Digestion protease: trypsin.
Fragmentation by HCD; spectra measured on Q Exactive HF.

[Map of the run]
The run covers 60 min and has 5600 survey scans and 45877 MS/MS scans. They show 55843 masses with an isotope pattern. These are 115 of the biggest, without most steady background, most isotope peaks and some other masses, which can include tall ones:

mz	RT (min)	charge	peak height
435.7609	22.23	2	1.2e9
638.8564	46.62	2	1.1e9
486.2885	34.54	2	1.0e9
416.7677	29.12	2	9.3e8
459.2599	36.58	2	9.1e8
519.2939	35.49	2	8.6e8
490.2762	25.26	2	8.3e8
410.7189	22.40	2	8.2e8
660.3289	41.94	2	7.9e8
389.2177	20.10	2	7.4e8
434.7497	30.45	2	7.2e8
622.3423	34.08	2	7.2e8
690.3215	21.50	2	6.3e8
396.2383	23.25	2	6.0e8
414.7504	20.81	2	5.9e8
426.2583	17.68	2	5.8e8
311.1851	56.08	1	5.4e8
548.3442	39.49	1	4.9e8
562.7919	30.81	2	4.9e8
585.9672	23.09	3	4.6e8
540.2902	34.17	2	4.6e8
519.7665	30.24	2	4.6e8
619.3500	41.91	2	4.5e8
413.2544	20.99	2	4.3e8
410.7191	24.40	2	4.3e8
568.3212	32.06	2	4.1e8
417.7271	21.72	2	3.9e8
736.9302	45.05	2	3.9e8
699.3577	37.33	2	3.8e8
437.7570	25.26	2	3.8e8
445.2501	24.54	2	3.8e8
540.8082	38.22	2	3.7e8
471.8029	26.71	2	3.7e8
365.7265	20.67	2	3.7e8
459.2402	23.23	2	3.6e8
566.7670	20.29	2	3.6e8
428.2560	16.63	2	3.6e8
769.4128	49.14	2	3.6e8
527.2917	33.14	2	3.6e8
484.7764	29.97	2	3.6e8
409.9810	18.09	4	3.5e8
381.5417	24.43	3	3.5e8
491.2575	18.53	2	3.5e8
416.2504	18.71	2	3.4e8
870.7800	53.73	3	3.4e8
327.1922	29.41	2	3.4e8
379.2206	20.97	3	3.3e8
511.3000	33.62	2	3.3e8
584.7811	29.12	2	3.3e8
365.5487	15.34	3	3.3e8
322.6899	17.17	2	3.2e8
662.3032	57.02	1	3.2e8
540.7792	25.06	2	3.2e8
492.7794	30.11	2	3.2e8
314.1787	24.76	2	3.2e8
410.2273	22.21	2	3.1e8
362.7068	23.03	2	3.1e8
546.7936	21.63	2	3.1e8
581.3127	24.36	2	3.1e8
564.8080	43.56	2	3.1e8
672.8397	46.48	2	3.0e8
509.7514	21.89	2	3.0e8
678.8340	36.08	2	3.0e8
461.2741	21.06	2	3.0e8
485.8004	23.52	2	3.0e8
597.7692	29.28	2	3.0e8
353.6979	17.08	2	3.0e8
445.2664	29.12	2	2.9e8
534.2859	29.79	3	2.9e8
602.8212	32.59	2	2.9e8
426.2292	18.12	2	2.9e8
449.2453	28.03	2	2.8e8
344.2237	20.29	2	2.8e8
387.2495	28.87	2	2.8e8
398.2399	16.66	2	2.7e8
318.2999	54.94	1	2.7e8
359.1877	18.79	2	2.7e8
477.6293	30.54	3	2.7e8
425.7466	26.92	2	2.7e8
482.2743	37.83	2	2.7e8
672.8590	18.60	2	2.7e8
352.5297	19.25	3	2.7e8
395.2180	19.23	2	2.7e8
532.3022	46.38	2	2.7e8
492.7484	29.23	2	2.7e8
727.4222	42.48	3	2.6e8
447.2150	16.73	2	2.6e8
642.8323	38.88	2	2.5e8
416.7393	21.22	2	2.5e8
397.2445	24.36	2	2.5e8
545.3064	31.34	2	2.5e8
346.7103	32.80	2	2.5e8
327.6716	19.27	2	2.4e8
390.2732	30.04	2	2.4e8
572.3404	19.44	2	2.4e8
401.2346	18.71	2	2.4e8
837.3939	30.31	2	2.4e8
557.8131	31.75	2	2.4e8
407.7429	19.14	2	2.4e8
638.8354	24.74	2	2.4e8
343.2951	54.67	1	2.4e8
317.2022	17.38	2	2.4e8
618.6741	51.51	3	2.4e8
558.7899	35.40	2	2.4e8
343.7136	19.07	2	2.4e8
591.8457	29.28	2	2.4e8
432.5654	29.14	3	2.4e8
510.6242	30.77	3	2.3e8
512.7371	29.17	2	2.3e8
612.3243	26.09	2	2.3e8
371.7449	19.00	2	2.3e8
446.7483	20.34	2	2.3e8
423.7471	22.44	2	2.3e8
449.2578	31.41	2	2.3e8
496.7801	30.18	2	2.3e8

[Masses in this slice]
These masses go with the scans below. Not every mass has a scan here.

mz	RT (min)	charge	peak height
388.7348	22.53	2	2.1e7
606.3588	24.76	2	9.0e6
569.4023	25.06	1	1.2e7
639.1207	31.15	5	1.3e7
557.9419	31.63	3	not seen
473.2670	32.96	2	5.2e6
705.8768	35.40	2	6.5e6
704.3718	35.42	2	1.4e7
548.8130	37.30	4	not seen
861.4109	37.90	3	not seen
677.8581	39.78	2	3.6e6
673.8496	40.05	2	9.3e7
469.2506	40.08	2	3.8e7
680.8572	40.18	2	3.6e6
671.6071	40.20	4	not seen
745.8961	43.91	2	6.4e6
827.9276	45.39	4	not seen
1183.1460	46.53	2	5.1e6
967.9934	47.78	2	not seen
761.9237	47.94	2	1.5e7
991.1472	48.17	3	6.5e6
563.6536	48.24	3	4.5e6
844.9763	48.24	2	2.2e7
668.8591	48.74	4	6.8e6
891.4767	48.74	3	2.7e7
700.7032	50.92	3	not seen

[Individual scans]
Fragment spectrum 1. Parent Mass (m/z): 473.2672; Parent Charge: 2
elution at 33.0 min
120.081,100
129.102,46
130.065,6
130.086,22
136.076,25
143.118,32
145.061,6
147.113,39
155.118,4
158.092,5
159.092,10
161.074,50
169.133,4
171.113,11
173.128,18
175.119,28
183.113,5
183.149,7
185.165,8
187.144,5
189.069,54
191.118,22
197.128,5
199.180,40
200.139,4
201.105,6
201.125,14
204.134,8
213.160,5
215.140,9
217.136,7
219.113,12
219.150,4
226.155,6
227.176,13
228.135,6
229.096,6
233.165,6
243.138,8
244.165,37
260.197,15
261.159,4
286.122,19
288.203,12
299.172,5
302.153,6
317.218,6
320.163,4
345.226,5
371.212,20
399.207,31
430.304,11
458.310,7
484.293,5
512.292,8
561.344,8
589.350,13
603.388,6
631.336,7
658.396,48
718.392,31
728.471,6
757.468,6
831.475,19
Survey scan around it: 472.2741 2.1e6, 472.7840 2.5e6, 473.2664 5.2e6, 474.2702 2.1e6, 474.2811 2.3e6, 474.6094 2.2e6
Explained peaks: y1 at 147.113; y2 at 260.197; y4 at 430.304; y5 at 561.344; y6 at 658.396; y7 at 757.468; b2 at 189.069; y1-H2O at 129.102; y1-NH3 at 130.086; a2 at 161.074; PMG internal at 286.122; MGL internal at 302.153; PMGL internal at 399.207; PMGLI internal at 512.292
Matches: {"GMVPMGLIK": "99%"}

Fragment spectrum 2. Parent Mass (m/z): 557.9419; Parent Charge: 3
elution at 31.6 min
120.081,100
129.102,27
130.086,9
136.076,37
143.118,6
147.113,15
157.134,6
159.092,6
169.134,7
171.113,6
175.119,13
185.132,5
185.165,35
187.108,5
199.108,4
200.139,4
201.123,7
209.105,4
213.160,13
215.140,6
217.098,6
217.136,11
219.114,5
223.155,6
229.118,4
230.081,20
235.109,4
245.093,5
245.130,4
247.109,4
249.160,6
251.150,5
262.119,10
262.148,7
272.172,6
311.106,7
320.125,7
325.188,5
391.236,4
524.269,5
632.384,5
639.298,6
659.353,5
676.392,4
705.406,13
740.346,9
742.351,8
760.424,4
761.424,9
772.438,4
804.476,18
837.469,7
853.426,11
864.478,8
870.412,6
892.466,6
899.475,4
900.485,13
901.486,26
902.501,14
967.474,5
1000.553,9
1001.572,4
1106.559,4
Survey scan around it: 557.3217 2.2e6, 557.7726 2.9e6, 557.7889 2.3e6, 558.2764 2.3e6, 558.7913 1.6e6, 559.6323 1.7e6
Explained peaks: y1 at 175.119; y2 at 272.172; y6 at 676.392; y8 at 892.466; y10 at 1106.559; b3 at 320.125; b14-H2O^2+ at 740.346; imm. F at 120.081
Matches: {"FGDFVDVSEGPHIPR": "90%"}

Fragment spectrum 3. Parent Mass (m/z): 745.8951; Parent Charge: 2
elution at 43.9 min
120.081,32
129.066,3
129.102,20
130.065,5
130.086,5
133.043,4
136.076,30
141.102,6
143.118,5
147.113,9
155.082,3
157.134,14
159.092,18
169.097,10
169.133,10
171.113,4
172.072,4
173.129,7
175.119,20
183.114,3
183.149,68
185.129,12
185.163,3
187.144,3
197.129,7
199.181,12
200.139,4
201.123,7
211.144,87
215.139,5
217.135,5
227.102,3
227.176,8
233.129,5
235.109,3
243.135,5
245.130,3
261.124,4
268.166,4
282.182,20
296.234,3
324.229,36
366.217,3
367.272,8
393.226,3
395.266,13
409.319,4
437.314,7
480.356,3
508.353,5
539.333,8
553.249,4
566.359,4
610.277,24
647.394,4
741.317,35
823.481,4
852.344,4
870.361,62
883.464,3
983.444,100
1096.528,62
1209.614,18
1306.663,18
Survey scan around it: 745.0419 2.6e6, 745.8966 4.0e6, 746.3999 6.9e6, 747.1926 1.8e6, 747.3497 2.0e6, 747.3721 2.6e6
Explained peaks: none made
Matches: no peptide assigned

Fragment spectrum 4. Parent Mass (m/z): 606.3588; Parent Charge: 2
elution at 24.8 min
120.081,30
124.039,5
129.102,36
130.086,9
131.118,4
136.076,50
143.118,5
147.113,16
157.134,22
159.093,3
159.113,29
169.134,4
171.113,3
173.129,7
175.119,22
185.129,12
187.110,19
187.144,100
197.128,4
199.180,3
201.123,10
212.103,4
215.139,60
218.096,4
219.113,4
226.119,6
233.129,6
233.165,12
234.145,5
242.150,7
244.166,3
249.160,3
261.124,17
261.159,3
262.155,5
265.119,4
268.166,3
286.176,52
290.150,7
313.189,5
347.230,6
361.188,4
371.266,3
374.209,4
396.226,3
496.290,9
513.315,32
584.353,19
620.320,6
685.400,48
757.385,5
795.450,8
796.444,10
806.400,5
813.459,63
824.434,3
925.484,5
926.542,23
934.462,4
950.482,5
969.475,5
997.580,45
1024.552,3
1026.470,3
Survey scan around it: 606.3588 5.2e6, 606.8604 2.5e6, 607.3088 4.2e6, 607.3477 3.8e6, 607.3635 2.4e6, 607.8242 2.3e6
Explained peaks: y1 at 175.119; y4 at 513.315; y5 at 584.353; y6 at 685.400; y7 at 813.459; y8 at 926.542; y9 at 997.580; b2 at 215.139; b3 at 286.176; y4-NH3 at 496.290; y7-H2O at 795.450; b2-H2O at 197.128; b3-H2O at 268.166; a2 at 187.144; IA-CO internal at 157.134; IA internal at 185.129; PQ internal at 226.119; IQ internal at 242.150; AIQ internal at 313.189
Matches: {"TIAIQTAPQIR": "99%"}

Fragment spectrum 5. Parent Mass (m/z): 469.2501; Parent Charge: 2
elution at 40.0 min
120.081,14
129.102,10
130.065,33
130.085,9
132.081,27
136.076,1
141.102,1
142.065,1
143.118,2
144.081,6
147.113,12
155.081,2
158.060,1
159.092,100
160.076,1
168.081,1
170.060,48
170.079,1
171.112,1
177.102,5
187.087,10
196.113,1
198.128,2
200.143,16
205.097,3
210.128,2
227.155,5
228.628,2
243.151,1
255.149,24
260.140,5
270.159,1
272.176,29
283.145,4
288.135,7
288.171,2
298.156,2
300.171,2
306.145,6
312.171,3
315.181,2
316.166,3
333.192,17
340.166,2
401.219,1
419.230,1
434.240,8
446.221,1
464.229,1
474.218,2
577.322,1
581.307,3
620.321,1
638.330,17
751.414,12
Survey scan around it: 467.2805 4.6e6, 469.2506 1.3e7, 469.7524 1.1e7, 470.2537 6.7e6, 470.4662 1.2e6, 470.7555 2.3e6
Explained peaks: y1 at 147.113; y2 at 333.192; y3 at 434.240; y4 at 581.307; y5 at 638.330; y6 at 751.414; b2 at 300.171; y1-H2O at 129.102; y1-NH3 at 130.085; y2-H2O at 315.181; y2-NH3 at 316.166; y5-H2O at 620.321; a2 at 272.176; LG-CO internal at 143.118; LG internal at 171.112; GF-CO internal at 177.102; GF internal at 205.097; TW-CO internal at 260.140; TW internal at 288.135; GFT internal at 306.145; LGFT internal at 419.230; imm. F at 120.081; imm. W at 159.092
Matches: {"WLGFTWK": "99%"}

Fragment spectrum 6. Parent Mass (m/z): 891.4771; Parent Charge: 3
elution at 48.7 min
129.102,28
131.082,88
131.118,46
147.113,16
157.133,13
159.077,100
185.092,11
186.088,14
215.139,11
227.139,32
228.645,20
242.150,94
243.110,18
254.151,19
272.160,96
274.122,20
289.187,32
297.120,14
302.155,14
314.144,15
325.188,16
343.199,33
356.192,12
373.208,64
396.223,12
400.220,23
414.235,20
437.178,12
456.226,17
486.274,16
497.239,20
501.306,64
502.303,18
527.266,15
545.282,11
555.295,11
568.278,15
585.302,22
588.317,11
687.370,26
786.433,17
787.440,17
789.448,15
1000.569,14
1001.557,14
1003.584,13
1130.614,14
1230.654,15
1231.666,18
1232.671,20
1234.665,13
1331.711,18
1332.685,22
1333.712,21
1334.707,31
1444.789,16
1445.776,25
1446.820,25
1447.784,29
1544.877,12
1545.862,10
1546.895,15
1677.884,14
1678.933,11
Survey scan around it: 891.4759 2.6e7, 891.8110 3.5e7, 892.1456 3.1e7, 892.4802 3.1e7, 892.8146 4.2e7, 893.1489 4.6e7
Explained peaks: y1 at 147.113; y3 at 373.208; y4 at 501.306; y6 at 687.370; y7 at 786.433; y9 at 1000.569; y11 at 1230.654; y12 at 1331.711; y13 at 1444.789; b2 at 159.077; b3 at 272.160; b4 at 400.220; b6 at 585.302; y1-H2O at 129.102; y4-H2O^2+ at 242.150; b3-H2O at 254.151; b5-NH3 at 497.239; b6-NH3 at 568.278; a2 at 131.082; NA internal at 186.088; LT internal at 215.139; QN internal at 243.110; AAM internal at 274.122; AMV internal at 302.155; QNA internal at 314.144; AASI internal at 343.199; LQN internal at 356.192; VADK internal at 414.235; y11 13C at 1231.666; y11 13C2 at 1232.671
Matches: {"SALQNAASIAAMVLTTETIVADKPEK": "99%"}

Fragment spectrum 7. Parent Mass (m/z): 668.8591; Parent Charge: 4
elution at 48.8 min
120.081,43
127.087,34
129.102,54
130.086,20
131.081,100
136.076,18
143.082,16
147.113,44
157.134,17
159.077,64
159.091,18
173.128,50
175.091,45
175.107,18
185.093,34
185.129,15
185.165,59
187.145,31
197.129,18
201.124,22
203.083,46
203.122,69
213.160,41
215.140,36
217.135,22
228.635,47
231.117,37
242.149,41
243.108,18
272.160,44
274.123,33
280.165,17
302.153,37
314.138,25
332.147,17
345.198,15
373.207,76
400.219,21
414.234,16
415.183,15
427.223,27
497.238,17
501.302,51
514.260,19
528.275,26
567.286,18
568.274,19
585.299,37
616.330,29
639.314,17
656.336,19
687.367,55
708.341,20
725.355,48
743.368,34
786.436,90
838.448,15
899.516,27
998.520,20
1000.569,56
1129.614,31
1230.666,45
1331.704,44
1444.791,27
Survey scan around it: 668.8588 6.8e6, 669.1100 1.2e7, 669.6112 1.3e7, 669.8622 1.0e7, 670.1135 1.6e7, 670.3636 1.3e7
The same neutral mass as scan 6, in a different charge state and at about the same time. Recurring here: scan 6's y3, y4, y6, y7, y9, y11, y12 and y13.
Explained peaks: y1 at 147.113; y3 at 373.207; y4 at 501.302; y5 at 616.330; y6 at 687.367; y7 at 786.436; y8 at 899.516; y9 at 1000.569; y10 at 1129.614; y11 at 1230.666; y12 at 1331.704; y13 at 1444.791; b2 at 159.077; b3 at 272.160; b4 at 400.219; b5 at 514.260; b6 at 585.299; b7 at 656.336; b8 at 743.368; b11 at 998.520; y1-H2O at 129.102; y1-NH3 at 130.086; y4-H2O^2+ at 242.149; b5-NH3 at 497.238; b6-H2O at 567.286; b6-NH3 at 568.274; b7-NH3 at 639.314; b8-H2O at 725.355; b9-H2O at 838.448; a2 at 131.081; AA internal at 143.082; AL-CO internal at 157.134; SI-CO internal at 173.128; AM-CO internal at 175.091; AL internal at 185.129; VL-CO internal at 185.165; LT-CO internal at 187.145; LT-H2O internal at 197.129; SI internal at 201.124; AM internal at 203.083; MV-CO internal at 203.122; VL internal at 213.160; LT internal at 215.140; MV internal at 231.117; QN internal at 243.108; AAM internal at 274.123; AMV internal at 302.153; TTE internal at 332.147; VADK internal at 414.234
Matches: {"SALQNAASIAAMVLTTETIVADKPEK": "99%"}

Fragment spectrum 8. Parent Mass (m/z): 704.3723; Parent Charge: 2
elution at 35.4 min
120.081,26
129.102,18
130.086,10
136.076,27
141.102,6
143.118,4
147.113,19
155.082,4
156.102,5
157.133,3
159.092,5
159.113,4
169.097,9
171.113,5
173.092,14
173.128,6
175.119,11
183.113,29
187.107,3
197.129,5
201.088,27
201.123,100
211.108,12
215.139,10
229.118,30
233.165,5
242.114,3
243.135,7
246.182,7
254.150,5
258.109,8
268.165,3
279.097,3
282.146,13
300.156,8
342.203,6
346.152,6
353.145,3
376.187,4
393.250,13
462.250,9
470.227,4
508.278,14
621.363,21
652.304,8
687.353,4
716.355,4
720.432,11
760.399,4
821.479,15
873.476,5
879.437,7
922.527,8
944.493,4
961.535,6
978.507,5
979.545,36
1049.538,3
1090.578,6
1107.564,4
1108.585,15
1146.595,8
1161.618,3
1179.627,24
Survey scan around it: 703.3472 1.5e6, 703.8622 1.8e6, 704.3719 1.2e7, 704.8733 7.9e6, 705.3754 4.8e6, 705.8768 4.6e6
Explained peaks: y1 at 147.113; y2 at 246.182; y3 at 393.250; y4 at 508.278; y5 at 621.363; y6 at 720.432; y7 at 821.479; y8 at 922.527; y9 at 979.545; y10 at 1108.585; y11 at 1179.627; b2 at 229.118; b3 at 300.156; y1-H2O at 129.102; y1-NH3 at 130.086; y9-H2O at 961.535; y10-H2O at 1090.578; y11-H2O at 1161.618; b2-H2O at 211.108; b3-H2O at 282.146; a2 at 201.123; VA-CO internal at 143.118; VA internal at 171.113; AE-CO internal at 173.092; AE internal at 201.088; AEG internal at 258.109; LDF internal at 376.187; imm. F at 120.081
Matches: {"EVAEGTTVLDFVK": "99%"}

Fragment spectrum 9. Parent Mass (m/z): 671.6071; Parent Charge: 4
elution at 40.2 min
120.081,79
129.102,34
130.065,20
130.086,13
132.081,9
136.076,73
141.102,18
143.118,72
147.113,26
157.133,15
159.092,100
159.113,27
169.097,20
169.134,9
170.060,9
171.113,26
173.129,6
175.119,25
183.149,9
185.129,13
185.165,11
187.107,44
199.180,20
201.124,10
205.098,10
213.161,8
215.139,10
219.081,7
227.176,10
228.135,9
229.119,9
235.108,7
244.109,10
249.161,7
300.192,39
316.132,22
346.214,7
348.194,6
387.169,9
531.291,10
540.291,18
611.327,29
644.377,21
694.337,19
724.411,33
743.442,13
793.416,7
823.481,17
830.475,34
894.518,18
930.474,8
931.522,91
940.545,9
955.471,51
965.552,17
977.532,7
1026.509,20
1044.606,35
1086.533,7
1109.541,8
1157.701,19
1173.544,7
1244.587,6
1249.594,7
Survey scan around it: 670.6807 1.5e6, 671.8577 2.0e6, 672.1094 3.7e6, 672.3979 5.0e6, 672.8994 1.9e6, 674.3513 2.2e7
Explained peaks: y1 at 147.113; y5 at 540.291; y6 at 611.327; y7 at 724.411; y8 at 823.481; y9 at 894.518; y10 at 965.552; b2 at 171.113; y1-H2O at 129.102; y1-NH3 at 130.086; a2 at 143.118; GAV internal at 228.135; YLA internal at 348.194; imm. F at 120.081; imm. Y at 136.076; imm. W at 159.092
Matches: {"AVWGFNGTERPGAVYLAAVLAGHAQK": "90%"}
Another precursor seems to contribute: SVLITSVLNLER [z=2] - y1 at 175.119; b2 at 187.107; b3 at 300.192; y4 at 531.291; y5 at 644.377; y6 at 743.442; y7 at 830.475; y8 at 931.522; y9 at 1044.606

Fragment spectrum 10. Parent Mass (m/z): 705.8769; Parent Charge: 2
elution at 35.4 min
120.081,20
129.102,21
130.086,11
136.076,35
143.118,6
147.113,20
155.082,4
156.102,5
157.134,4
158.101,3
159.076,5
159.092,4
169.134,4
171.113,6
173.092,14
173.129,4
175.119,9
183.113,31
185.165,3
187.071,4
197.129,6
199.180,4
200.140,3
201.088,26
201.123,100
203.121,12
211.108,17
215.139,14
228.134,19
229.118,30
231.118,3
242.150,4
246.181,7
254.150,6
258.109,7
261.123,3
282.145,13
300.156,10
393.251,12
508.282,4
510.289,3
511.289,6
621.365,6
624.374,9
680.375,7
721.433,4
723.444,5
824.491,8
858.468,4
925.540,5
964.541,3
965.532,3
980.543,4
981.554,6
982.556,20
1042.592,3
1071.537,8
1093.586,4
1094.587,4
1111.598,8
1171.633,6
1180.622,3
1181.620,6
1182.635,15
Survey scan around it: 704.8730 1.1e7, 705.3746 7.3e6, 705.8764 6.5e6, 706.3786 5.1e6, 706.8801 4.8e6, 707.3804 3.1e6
Explained peaks: y1 at 147.113; y2 at 246.181; y3 at 393.251; y4 at 508.282; y5 at 621.365; b2 at 229.118; b3 at 300.156; y1-H2O at 129.102; y1-NH3 at 130.086; b2-H2O at 211.108; b3-H2O at 282.145; a2 at 201.123; AEG internal at 258.109; imm. F at 120.081
Matches: {"EVAEGTTVLDFVK via the M+3 peak": "99%"}

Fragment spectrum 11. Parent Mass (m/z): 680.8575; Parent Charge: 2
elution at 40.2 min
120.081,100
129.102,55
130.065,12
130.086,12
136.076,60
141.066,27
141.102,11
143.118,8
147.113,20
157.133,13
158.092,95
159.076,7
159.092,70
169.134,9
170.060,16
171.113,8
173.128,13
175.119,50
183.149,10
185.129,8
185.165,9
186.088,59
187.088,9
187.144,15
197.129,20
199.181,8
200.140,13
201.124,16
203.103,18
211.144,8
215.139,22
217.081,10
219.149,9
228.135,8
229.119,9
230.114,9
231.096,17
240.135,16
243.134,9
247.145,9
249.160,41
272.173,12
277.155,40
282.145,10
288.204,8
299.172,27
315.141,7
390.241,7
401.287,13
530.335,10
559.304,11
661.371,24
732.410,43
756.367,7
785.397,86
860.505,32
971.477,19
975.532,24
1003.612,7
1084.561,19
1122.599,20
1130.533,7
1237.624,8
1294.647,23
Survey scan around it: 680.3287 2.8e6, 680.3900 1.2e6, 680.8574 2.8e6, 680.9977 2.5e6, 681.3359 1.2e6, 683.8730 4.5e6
Explained peaks: y1 at 175.119; y2 at 272.173; y4 at 559.304; y6 at 785.397; y7 at 971.477; y8 at 1084.561; b2 at 277.155; b3 at 390.241; y1-NH3 at 158.092; a2 at 249.160; imm. Y at 136.076; imm. W at 159.092
Matches: {"YILWPEIC[Propionamide]PR": "75%"}

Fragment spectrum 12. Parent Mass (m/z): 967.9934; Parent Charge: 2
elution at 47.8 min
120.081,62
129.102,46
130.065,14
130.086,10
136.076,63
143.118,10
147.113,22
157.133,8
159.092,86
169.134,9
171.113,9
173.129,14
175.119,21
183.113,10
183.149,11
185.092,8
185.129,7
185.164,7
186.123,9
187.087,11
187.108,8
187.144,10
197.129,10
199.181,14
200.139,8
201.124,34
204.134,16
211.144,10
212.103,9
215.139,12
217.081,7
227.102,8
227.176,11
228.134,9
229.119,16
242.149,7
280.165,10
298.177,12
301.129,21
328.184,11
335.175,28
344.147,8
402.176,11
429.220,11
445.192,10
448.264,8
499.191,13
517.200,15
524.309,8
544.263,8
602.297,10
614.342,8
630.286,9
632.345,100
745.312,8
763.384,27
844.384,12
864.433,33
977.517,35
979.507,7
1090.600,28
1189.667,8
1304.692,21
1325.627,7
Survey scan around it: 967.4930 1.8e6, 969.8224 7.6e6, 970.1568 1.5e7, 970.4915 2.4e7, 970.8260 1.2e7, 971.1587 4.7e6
Explained peaks: y1 at 147.113; y2 at 204.134; y3 at 335.175; y4 at 448.264; y6 at 632.345; y7 at 763.384; y8 at 864.433; y9 at 977.517; y10 at 1090.600; y11 at 1189.667; y12 at 1304.692; b3 at 301.129; b4 at 402.176; b5 at 517.200; b6 at 630.286; b7 at 745.312; b8 at 844.384; y1-H2O at 129.102; y1-NH3 at 130.086; y2-H2O at 186.123; y2-NH3 at 187.108; b5-H2O at 499.191; a6 at 602.297; SI-CO internal at 173.129; SI-H2O internal at 183.113; PS internal at 185.092; IT-CO internal at 187.144; IT-H2O internal at 197.129; II-CO internal at 199.181; SI internal at 201.124; IT internal at 215.139; TD internal at 217.081; II internal at 227.176; DI internal at 229.119; PSI-H2O internal at 280.165; PSI internal at 298.177; IDV internal at 328.184; DID internal at 344.147; TDID internal at 445.192; imm. W at 159.092
Matches: {"GGWTDIDVIITMPSIMGK via the M+1 peak": "99%"}

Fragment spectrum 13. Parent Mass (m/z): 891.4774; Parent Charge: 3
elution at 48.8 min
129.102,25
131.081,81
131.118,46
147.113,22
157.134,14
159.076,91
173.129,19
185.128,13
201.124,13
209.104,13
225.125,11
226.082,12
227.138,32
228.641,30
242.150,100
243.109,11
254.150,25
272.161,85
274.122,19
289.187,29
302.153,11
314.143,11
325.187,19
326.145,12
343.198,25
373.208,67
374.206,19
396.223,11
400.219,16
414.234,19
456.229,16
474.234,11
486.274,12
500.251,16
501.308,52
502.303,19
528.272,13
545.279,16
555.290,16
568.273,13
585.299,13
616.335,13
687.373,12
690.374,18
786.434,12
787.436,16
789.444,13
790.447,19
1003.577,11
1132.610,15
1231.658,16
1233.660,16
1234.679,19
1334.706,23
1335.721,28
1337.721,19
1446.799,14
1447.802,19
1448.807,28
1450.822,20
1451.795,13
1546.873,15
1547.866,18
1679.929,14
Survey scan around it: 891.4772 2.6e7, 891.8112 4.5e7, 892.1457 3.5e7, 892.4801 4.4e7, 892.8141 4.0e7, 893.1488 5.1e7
The same precursor as scan 6 and at about the same time. The peaks in common include scan 6's b3, b4, b6, y1, y3, y4, y6 and y7.
Explained peaks: y1 at 147.113; y3 at 373.208; y4 at 501.308; y5 at 616.335; y6 at 687.373; y7 at 786.434; b2 at 159.076; b3 at 272.161; b4 at 400.219; b6 at 585.299; y1-H2O at 129.102; y4-H2O^2+ at 242.150; b3-H2O at 254.150; b6-NH3 at 568.273; a2 at 131.081; AL-CO internal at 157.134; SI-CO internal at 173.129; AL internal at 185.128; SI internal at 201.124; QN internal at 243.109; AAM internal at 274.122; AMV internal at 302.153; QNA internal at 314.143; AASI internal at 343.198; VADK internal at 414.234
Matches: {"SALQNAASIAAMVLTTETIVADKPEK": "90%"}

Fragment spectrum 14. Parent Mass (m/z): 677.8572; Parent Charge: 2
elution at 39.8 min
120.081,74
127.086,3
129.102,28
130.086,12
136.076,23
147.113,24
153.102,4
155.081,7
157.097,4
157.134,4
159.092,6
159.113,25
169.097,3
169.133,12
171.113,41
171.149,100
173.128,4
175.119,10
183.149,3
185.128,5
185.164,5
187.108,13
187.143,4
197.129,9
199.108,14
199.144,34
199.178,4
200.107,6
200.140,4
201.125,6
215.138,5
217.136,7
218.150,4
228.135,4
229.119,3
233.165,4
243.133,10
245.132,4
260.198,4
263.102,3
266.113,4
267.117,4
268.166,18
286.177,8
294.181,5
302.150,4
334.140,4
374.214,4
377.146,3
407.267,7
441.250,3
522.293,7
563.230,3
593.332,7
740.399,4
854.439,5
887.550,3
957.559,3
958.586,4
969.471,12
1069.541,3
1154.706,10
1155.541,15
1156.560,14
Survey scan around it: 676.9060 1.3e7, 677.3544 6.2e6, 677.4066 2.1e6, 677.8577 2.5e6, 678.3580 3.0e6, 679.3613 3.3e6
Explained peaks: y1 at 147.113; y2 at 260.198; y3 at 407.267; y4 at 522.293; y5 at 593.332; y6 at 740.399; y7 at 854.439; y8 at 969.471; b2 at 199.144; b3 at 286.177; y1-H2O at 129.102; y1-NH3 at 130.086; b3-H2O at 268.166; a2 at 171.149; VS-CO internal at 159.113; VS-H2O internal at 169.097; VS internal at 187.108; DF internal at 263.102; FAD internal at 334.140; DNF internal at 377.146; imm. F at 120.081
Matches: {"VVSVDNFADFIK via the M+1 peak": "99%"}

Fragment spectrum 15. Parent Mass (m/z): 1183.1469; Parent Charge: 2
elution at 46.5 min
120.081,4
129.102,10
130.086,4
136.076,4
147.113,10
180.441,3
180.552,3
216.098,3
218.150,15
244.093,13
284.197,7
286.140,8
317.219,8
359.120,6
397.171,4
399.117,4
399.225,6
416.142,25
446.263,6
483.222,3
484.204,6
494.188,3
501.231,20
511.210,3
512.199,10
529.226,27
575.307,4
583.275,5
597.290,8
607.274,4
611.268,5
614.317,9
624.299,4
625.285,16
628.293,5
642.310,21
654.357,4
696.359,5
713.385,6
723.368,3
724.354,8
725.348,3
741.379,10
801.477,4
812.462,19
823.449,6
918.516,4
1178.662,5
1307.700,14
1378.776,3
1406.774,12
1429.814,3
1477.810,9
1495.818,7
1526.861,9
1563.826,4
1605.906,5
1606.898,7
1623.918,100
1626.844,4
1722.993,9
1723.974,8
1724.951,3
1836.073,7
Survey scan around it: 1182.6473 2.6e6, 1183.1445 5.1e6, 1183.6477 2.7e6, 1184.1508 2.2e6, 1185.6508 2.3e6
Explained peaks: y1 at 147.113; y2 at 218.150; y3 at 317.219; y4 at 446.263; y5 at 575.307; y7 at 801.477; y12 at 1429.814; y13 at 1526.861; y14 at 1623.918; y14^2+ at 812.462; y15 at 1722.993; y16 at 1836.073; b2 at 244.093; b3 at 359.120; b4 at 416.142; b5 at 529.226; b6 at 642.310; b7 at 741.379; b14 at 1563.826; y1-H2O at 129.102; y1-NH3 at 130.086; y14-H2O at 1605.906; y14-NH3 at 1606.898; b4-NH3 at 399.117; b5-H2O at 511.210; b5-NH3 at 512.199; b6-H2O at 624.299; b6-NH3 at 625.285; b7-H2O at 723.368; b7-NH3 at 724.354; a2 at 216.098; a5 at 501.231; a6 at 614.317; a7 at 713.385; GIL internal at 284.197; DGI internal at 286.140; DGIL internal at 399.225; imm. F at 120.081
Matches: {"NEDGILVPPPLRFDILEEVAK via the M+1 peak": "99%"}

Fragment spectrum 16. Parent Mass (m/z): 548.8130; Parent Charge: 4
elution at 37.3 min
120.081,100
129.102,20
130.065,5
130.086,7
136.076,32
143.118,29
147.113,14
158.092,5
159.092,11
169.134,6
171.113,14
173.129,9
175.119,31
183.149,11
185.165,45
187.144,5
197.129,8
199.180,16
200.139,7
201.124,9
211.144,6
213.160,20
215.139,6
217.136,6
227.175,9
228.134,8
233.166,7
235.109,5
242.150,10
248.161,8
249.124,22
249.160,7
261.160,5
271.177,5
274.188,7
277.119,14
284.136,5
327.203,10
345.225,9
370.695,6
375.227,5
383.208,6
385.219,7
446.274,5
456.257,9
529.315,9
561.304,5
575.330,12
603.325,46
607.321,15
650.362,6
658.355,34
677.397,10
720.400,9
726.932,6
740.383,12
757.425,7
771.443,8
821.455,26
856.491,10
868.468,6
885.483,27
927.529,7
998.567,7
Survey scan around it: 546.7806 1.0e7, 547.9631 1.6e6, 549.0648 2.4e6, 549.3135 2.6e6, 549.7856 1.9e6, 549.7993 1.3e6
Explained peaks: y1 at 175.119; y4 at 446.274; y8 at 856.491; y12^2+ at 677.397; y13^2+ at 726.932; b3 at 385.219; b4 at 456.257; b5 at 603.325; b6 at 740.383; b6^2+ at 370.695; y1-NH3 at 158.092; y2-NH3 at 271.177; a5 at 575.330; imm. F at 120.081
Matches: {"RLDAFHVLLDRPEALASLR": "90%"}
Another precursor seems to contribute: VLNLPWVEK [z=2] - y1 at 147.113; b2 at 213.160; b3 at 327.203; y3 at 375.227; y4 at 561.304; y5 at 658.355; y6 at 771.443; y7 at 885.483; y8 at 998.567

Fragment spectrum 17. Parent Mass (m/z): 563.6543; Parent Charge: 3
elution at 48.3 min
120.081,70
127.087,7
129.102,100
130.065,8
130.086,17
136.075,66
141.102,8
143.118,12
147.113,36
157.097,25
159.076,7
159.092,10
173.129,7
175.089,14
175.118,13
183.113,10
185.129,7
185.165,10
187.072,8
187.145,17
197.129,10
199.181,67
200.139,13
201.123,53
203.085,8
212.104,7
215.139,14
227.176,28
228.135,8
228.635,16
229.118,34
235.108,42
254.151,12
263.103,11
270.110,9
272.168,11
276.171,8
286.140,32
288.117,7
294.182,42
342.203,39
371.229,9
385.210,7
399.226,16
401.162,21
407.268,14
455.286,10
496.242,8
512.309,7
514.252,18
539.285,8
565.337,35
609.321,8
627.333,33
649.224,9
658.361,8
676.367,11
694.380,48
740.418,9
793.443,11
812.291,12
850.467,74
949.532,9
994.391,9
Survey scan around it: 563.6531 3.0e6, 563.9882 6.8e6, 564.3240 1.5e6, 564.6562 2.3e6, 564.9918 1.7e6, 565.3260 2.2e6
Explained peaks: y1 at 147.113; y2 at 294.182; y3 at 407.268; y5 at 565.337; y6 at 694.380; y7 at 793.443; y8 at 850.467; y9 at 949.532; b2 at 227.176; b3 at 342.203; b4 at 455.286; b5 at 512.309; b6 at 627.333; b7 at 740.418; y1-H2O at 129.102; y1-NH3 at 130.086; y2-H2O at 276.171; y6-H2O at 676.367; b6-H2O at 609.321; a2 at 199.181; VG internal at 157.097; GT internal at 159.076; EG internal at 187.072; TL-CO internal at 187.145; TL-H2O internal at 197.129; LD-CO internal at 201.123; TL internal at 215.139; LD internal at 229.118; EGT-H2O internal at 270.110; DIG internal at 286.140; EGT internal at 288.117; GDIV internal at 385.210; LDIG internal at 399.226; imm. F at 120.081
Matches: {"LLDIGDIVGVEGTLFK": "99%"}

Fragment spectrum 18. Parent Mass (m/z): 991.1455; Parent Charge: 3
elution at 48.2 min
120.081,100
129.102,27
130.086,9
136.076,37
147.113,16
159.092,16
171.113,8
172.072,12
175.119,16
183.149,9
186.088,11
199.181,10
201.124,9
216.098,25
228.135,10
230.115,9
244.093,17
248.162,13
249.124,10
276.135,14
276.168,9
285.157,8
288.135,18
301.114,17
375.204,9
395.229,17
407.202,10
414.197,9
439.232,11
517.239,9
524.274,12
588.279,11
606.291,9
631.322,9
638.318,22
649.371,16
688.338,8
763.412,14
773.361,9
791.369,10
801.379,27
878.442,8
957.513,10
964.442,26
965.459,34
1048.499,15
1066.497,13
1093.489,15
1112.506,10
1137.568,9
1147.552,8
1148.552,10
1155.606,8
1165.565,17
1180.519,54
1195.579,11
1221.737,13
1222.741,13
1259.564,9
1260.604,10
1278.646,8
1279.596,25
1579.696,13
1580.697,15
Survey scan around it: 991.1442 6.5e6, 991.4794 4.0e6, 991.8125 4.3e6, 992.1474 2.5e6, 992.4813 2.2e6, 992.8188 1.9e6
Explained peaks: y1 at 147.113; y2 at 248.162; y3 at 395.229; y4 at 524.274; y5 at 638.318; y6 at 801.379; y7 at 964.442; y8 at 1093.489; y9 at 1180.519; y10 at 1279.596; y13 at 1579.696; b6 at 606.291; b8 at 791.369; b10 at 1066.497; b11 at 1165.565; b12 at 1278.646; y1-H2O at 129.102; y1-NH3 at 130.086; b3-H2O at 288.135; b5-H2O at 517.239; b6-H2O at 588.279; b8-H2O at 773.361; b10-H2O at 1048.499; b11-H2O at 1147.552; b11-NH3 at 1148.552; a11 at 1137.568; IG internal at 171.113; GN internal at 172.072; GQ internal at 186.088; NE-CO internal at 216.098; QV internal at 228.135; TQ internal at 230.115; NE internal at 244.093; TF internal at 249.124; QF internal at 276.135; IGN internal at 285.157; GNE internal at 301.114; FQV internal at 375.204; IGNE internal at 414.197; imm. F at 120.081; imm. Y at 136.076; y13 13C at 1580.697
Matches: {"GTFTQAGQFQVIIGNEVSEYYNEFTK via the M+1 peak": "99%"}

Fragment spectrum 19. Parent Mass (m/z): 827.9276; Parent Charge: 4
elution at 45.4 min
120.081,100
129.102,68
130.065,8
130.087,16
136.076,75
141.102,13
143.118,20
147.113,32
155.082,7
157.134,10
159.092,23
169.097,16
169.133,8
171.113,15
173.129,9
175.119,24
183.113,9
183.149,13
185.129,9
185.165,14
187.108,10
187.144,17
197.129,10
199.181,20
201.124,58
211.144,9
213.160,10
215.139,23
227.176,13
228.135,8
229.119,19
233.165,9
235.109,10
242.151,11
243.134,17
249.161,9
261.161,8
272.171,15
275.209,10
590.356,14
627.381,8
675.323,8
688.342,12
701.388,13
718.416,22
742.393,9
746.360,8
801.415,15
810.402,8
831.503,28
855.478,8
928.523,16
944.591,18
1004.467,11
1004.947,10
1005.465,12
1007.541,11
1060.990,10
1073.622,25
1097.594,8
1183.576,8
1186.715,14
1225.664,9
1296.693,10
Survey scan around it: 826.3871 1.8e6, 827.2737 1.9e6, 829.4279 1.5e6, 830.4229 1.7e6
Explained peaks: y1 at 147.113; y2 at 275.209; y5 at 590.356; y6 at 718.416; y7 at 831.503; y8 at 944.591; y9 at 1073.622; y10 at 1186.715; b6 at 688.342; b7 at 801.415; y1-H2O at 129.102; y1-NH3 at 130.087; y6-NH3 at 701.388; b4-NH3^2+ at 243.134; imm. F at 120.081
Matches: {"TRPFGEISEDDHKMSEFIIELLQSEVKK via the M+3 peak": "90%"}

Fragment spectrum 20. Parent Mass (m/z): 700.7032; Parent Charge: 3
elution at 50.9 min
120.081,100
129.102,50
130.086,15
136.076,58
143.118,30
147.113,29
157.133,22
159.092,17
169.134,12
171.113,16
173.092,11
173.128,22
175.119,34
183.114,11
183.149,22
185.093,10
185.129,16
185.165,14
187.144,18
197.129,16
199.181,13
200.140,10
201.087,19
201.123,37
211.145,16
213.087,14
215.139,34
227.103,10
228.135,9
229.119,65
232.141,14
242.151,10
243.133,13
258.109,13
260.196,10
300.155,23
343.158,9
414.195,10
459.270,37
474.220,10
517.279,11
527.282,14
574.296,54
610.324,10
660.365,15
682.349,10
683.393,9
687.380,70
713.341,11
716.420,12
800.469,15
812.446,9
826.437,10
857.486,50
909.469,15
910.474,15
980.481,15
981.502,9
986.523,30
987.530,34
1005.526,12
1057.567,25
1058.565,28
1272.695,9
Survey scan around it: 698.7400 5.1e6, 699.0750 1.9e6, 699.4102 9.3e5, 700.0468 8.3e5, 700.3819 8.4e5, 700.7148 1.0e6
Explained peaks: none made
Matches: none found

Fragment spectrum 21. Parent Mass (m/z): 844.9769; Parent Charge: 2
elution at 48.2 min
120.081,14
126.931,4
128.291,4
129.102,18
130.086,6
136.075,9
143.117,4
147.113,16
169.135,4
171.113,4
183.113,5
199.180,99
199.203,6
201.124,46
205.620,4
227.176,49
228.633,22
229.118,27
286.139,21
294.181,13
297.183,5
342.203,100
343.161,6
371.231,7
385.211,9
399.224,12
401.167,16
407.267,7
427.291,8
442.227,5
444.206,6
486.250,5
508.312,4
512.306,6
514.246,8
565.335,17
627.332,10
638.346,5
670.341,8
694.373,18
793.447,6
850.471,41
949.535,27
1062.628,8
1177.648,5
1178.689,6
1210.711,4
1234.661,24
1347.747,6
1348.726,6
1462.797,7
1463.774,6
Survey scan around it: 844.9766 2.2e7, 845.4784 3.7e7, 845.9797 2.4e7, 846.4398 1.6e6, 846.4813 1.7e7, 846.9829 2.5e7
Same neutral mass as scan 17, at another charge and at about the same time. Recurring here: scan 17's y1, y2, y3, y5, y6, y7, y8 and y9.
Explained peaks: y1 at 147.113; y2 at 294.181; y3 at 407.267; y4 at 508.312; y5 at 565.335; y6 at 694.373; y7 at 793.447; y8 at 850.471; y9 at 949.535; y10 at 1062.628; y11 at 1177.648; y12 at 1234.661; y13 at 1347.747; y14 at 1462.797; b2 at 227.176; b3 at 342.203; b5 at 512.306; b6 at 627.332; y1-H2O at 129.102; y1-NH3 at 130.086; a2 at 199.180; IG-CO internal at 143.117; IG internal at 171.113; LD-CO internal at 201.124; LD internal at 229.118; DIG internal at 286.139; GVEG internal at 343.161; GDIV internal at 385.211; LDIG internal at 399.224; DIGD internal at 401.167; imm. F at 120.081
Matches: {"LLDIGDIVGVEGTLFK": "99%"}

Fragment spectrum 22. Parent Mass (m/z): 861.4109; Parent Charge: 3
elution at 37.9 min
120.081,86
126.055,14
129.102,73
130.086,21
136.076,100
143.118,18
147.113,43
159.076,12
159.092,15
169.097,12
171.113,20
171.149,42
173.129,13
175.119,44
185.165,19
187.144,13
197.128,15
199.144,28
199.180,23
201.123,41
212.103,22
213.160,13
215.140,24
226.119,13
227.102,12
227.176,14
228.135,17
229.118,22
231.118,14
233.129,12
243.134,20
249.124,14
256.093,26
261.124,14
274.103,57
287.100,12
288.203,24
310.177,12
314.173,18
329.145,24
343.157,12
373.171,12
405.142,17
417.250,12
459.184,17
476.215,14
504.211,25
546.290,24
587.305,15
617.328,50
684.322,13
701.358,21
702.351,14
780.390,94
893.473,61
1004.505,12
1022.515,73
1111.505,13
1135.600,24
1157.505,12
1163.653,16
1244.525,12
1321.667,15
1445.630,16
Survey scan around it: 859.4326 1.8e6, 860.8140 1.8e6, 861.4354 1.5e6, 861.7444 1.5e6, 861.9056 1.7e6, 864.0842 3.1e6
Explained peaks: y1 at 175.119; y2 at 288.203; y3 at 417.250; y4 at 546.290; y5 at 617.328; y6 at 780.390; y7 at 893.473; y8 at 1022.515; y9 at 1135.600; y11 at 1321.667; b3 at 373.171; b5 at 587.305; b13 at 1445.630; y8-H2O at 1004.505; b2-H2O at 226.119; b2-NH3 at 227.102; b6-NH3 at 684.322; DTG-H2O internal at 256.093; DTG internal at 274.103; MDTG internal at 405.142; imm. Y at 136.076
Matches: {"DKETINPNMDTGEIEIYAEELR via the M+2 peak": "99%"}

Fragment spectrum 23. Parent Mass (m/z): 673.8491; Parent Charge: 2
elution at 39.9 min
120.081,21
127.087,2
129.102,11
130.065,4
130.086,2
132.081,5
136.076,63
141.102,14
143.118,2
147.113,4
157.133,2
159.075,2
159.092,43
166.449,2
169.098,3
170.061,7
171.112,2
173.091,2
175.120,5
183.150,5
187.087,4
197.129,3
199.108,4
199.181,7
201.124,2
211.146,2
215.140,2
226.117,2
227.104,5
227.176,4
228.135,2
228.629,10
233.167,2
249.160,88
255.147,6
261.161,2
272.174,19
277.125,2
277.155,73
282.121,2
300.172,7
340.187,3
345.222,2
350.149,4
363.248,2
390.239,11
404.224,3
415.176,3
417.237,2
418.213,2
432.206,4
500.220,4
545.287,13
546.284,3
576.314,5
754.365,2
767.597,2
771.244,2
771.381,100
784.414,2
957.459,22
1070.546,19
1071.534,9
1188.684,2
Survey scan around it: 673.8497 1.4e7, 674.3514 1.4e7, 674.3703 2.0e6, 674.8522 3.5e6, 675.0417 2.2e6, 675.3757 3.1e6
Explained peaks: y1 at 175.120; y2 at 272.174; y3 at 432.206; y4 at 545.287; y6 at 771.381; y7 at 957.459; y8 at 1070.546; b2 at 277.155; b3 at 390.239; b4 at 576.314; y2-NH3 at 255.147; y3-NH3 at 415.176; y6-NH3 at 754.365; b6-H2O at 784.414; a2 at 249.160; PE-CO internal at 199.108; IL-CO internal at 199.181; PE internal at 227.104; IL internal at 227.176; LW internal at 300.172; PEI internal at 340.187; PEIC[Carbamidomethyl] internal at 500.220; imm. Y at 136.076; imm. W at 159.092
Matches: {"YILWPEIC[Carbamidomethyl]PR": "99%"}

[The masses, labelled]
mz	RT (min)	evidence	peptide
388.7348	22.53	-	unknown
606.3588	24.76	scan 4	TIAIQTAPQIR
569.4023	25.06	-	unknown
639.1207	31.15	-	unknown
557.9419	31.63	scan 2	FGDFVDVSEGPHIPR
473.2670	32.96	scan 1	GMVPMGLIK
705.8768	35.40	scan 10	EVAEGTTVLDFVK via the M+3 peak
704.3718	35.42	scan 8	EVAEGTTVLDFVK
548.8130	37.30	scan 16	RLDAFHVLLDRPEALASLR
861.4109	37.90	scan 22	DKETINPNMDTGEIEIYAEELR via the M+2 peak
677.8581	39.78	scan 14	VVSVDNFADFIK via the M+1 peak
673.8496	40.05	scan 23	YILWPEIC[Carbamidomethyl]PR
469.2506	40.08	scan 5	WLGFTWK
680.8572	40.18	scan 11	YILWPEIC[Propionamide]PR (uncertain)
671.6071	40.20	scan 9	AVWGFNGTERPGAVYLAAVLAGHAQK
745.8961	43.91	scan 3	unknown
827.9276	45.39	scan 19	TRPFGEISEDDHKMSEFIIELLQSEVKK via the M+3 peak
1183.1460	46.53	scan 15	NEDGILVPPPLRFDILEEVAK via the M+1 peak
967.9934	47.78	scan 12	GGWTDIDVIITMPSIMGK via the M+1 peak
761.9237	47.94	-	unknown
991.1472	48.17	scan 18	GTFTQAGQFQVIIGNEVSEYYNEFTK via the M+1 peak
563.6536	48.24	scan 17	LLDIGDIVGVEGTLFK
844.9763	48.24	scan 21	LLDIGDIVGVEGTLFK
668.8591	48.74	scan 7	SALQNAASIAAMVLTTETIVADKPEK
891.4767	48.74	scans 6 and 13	SALQNAASIAAMVLTTETIVADKPEK
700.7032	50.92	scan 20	unknown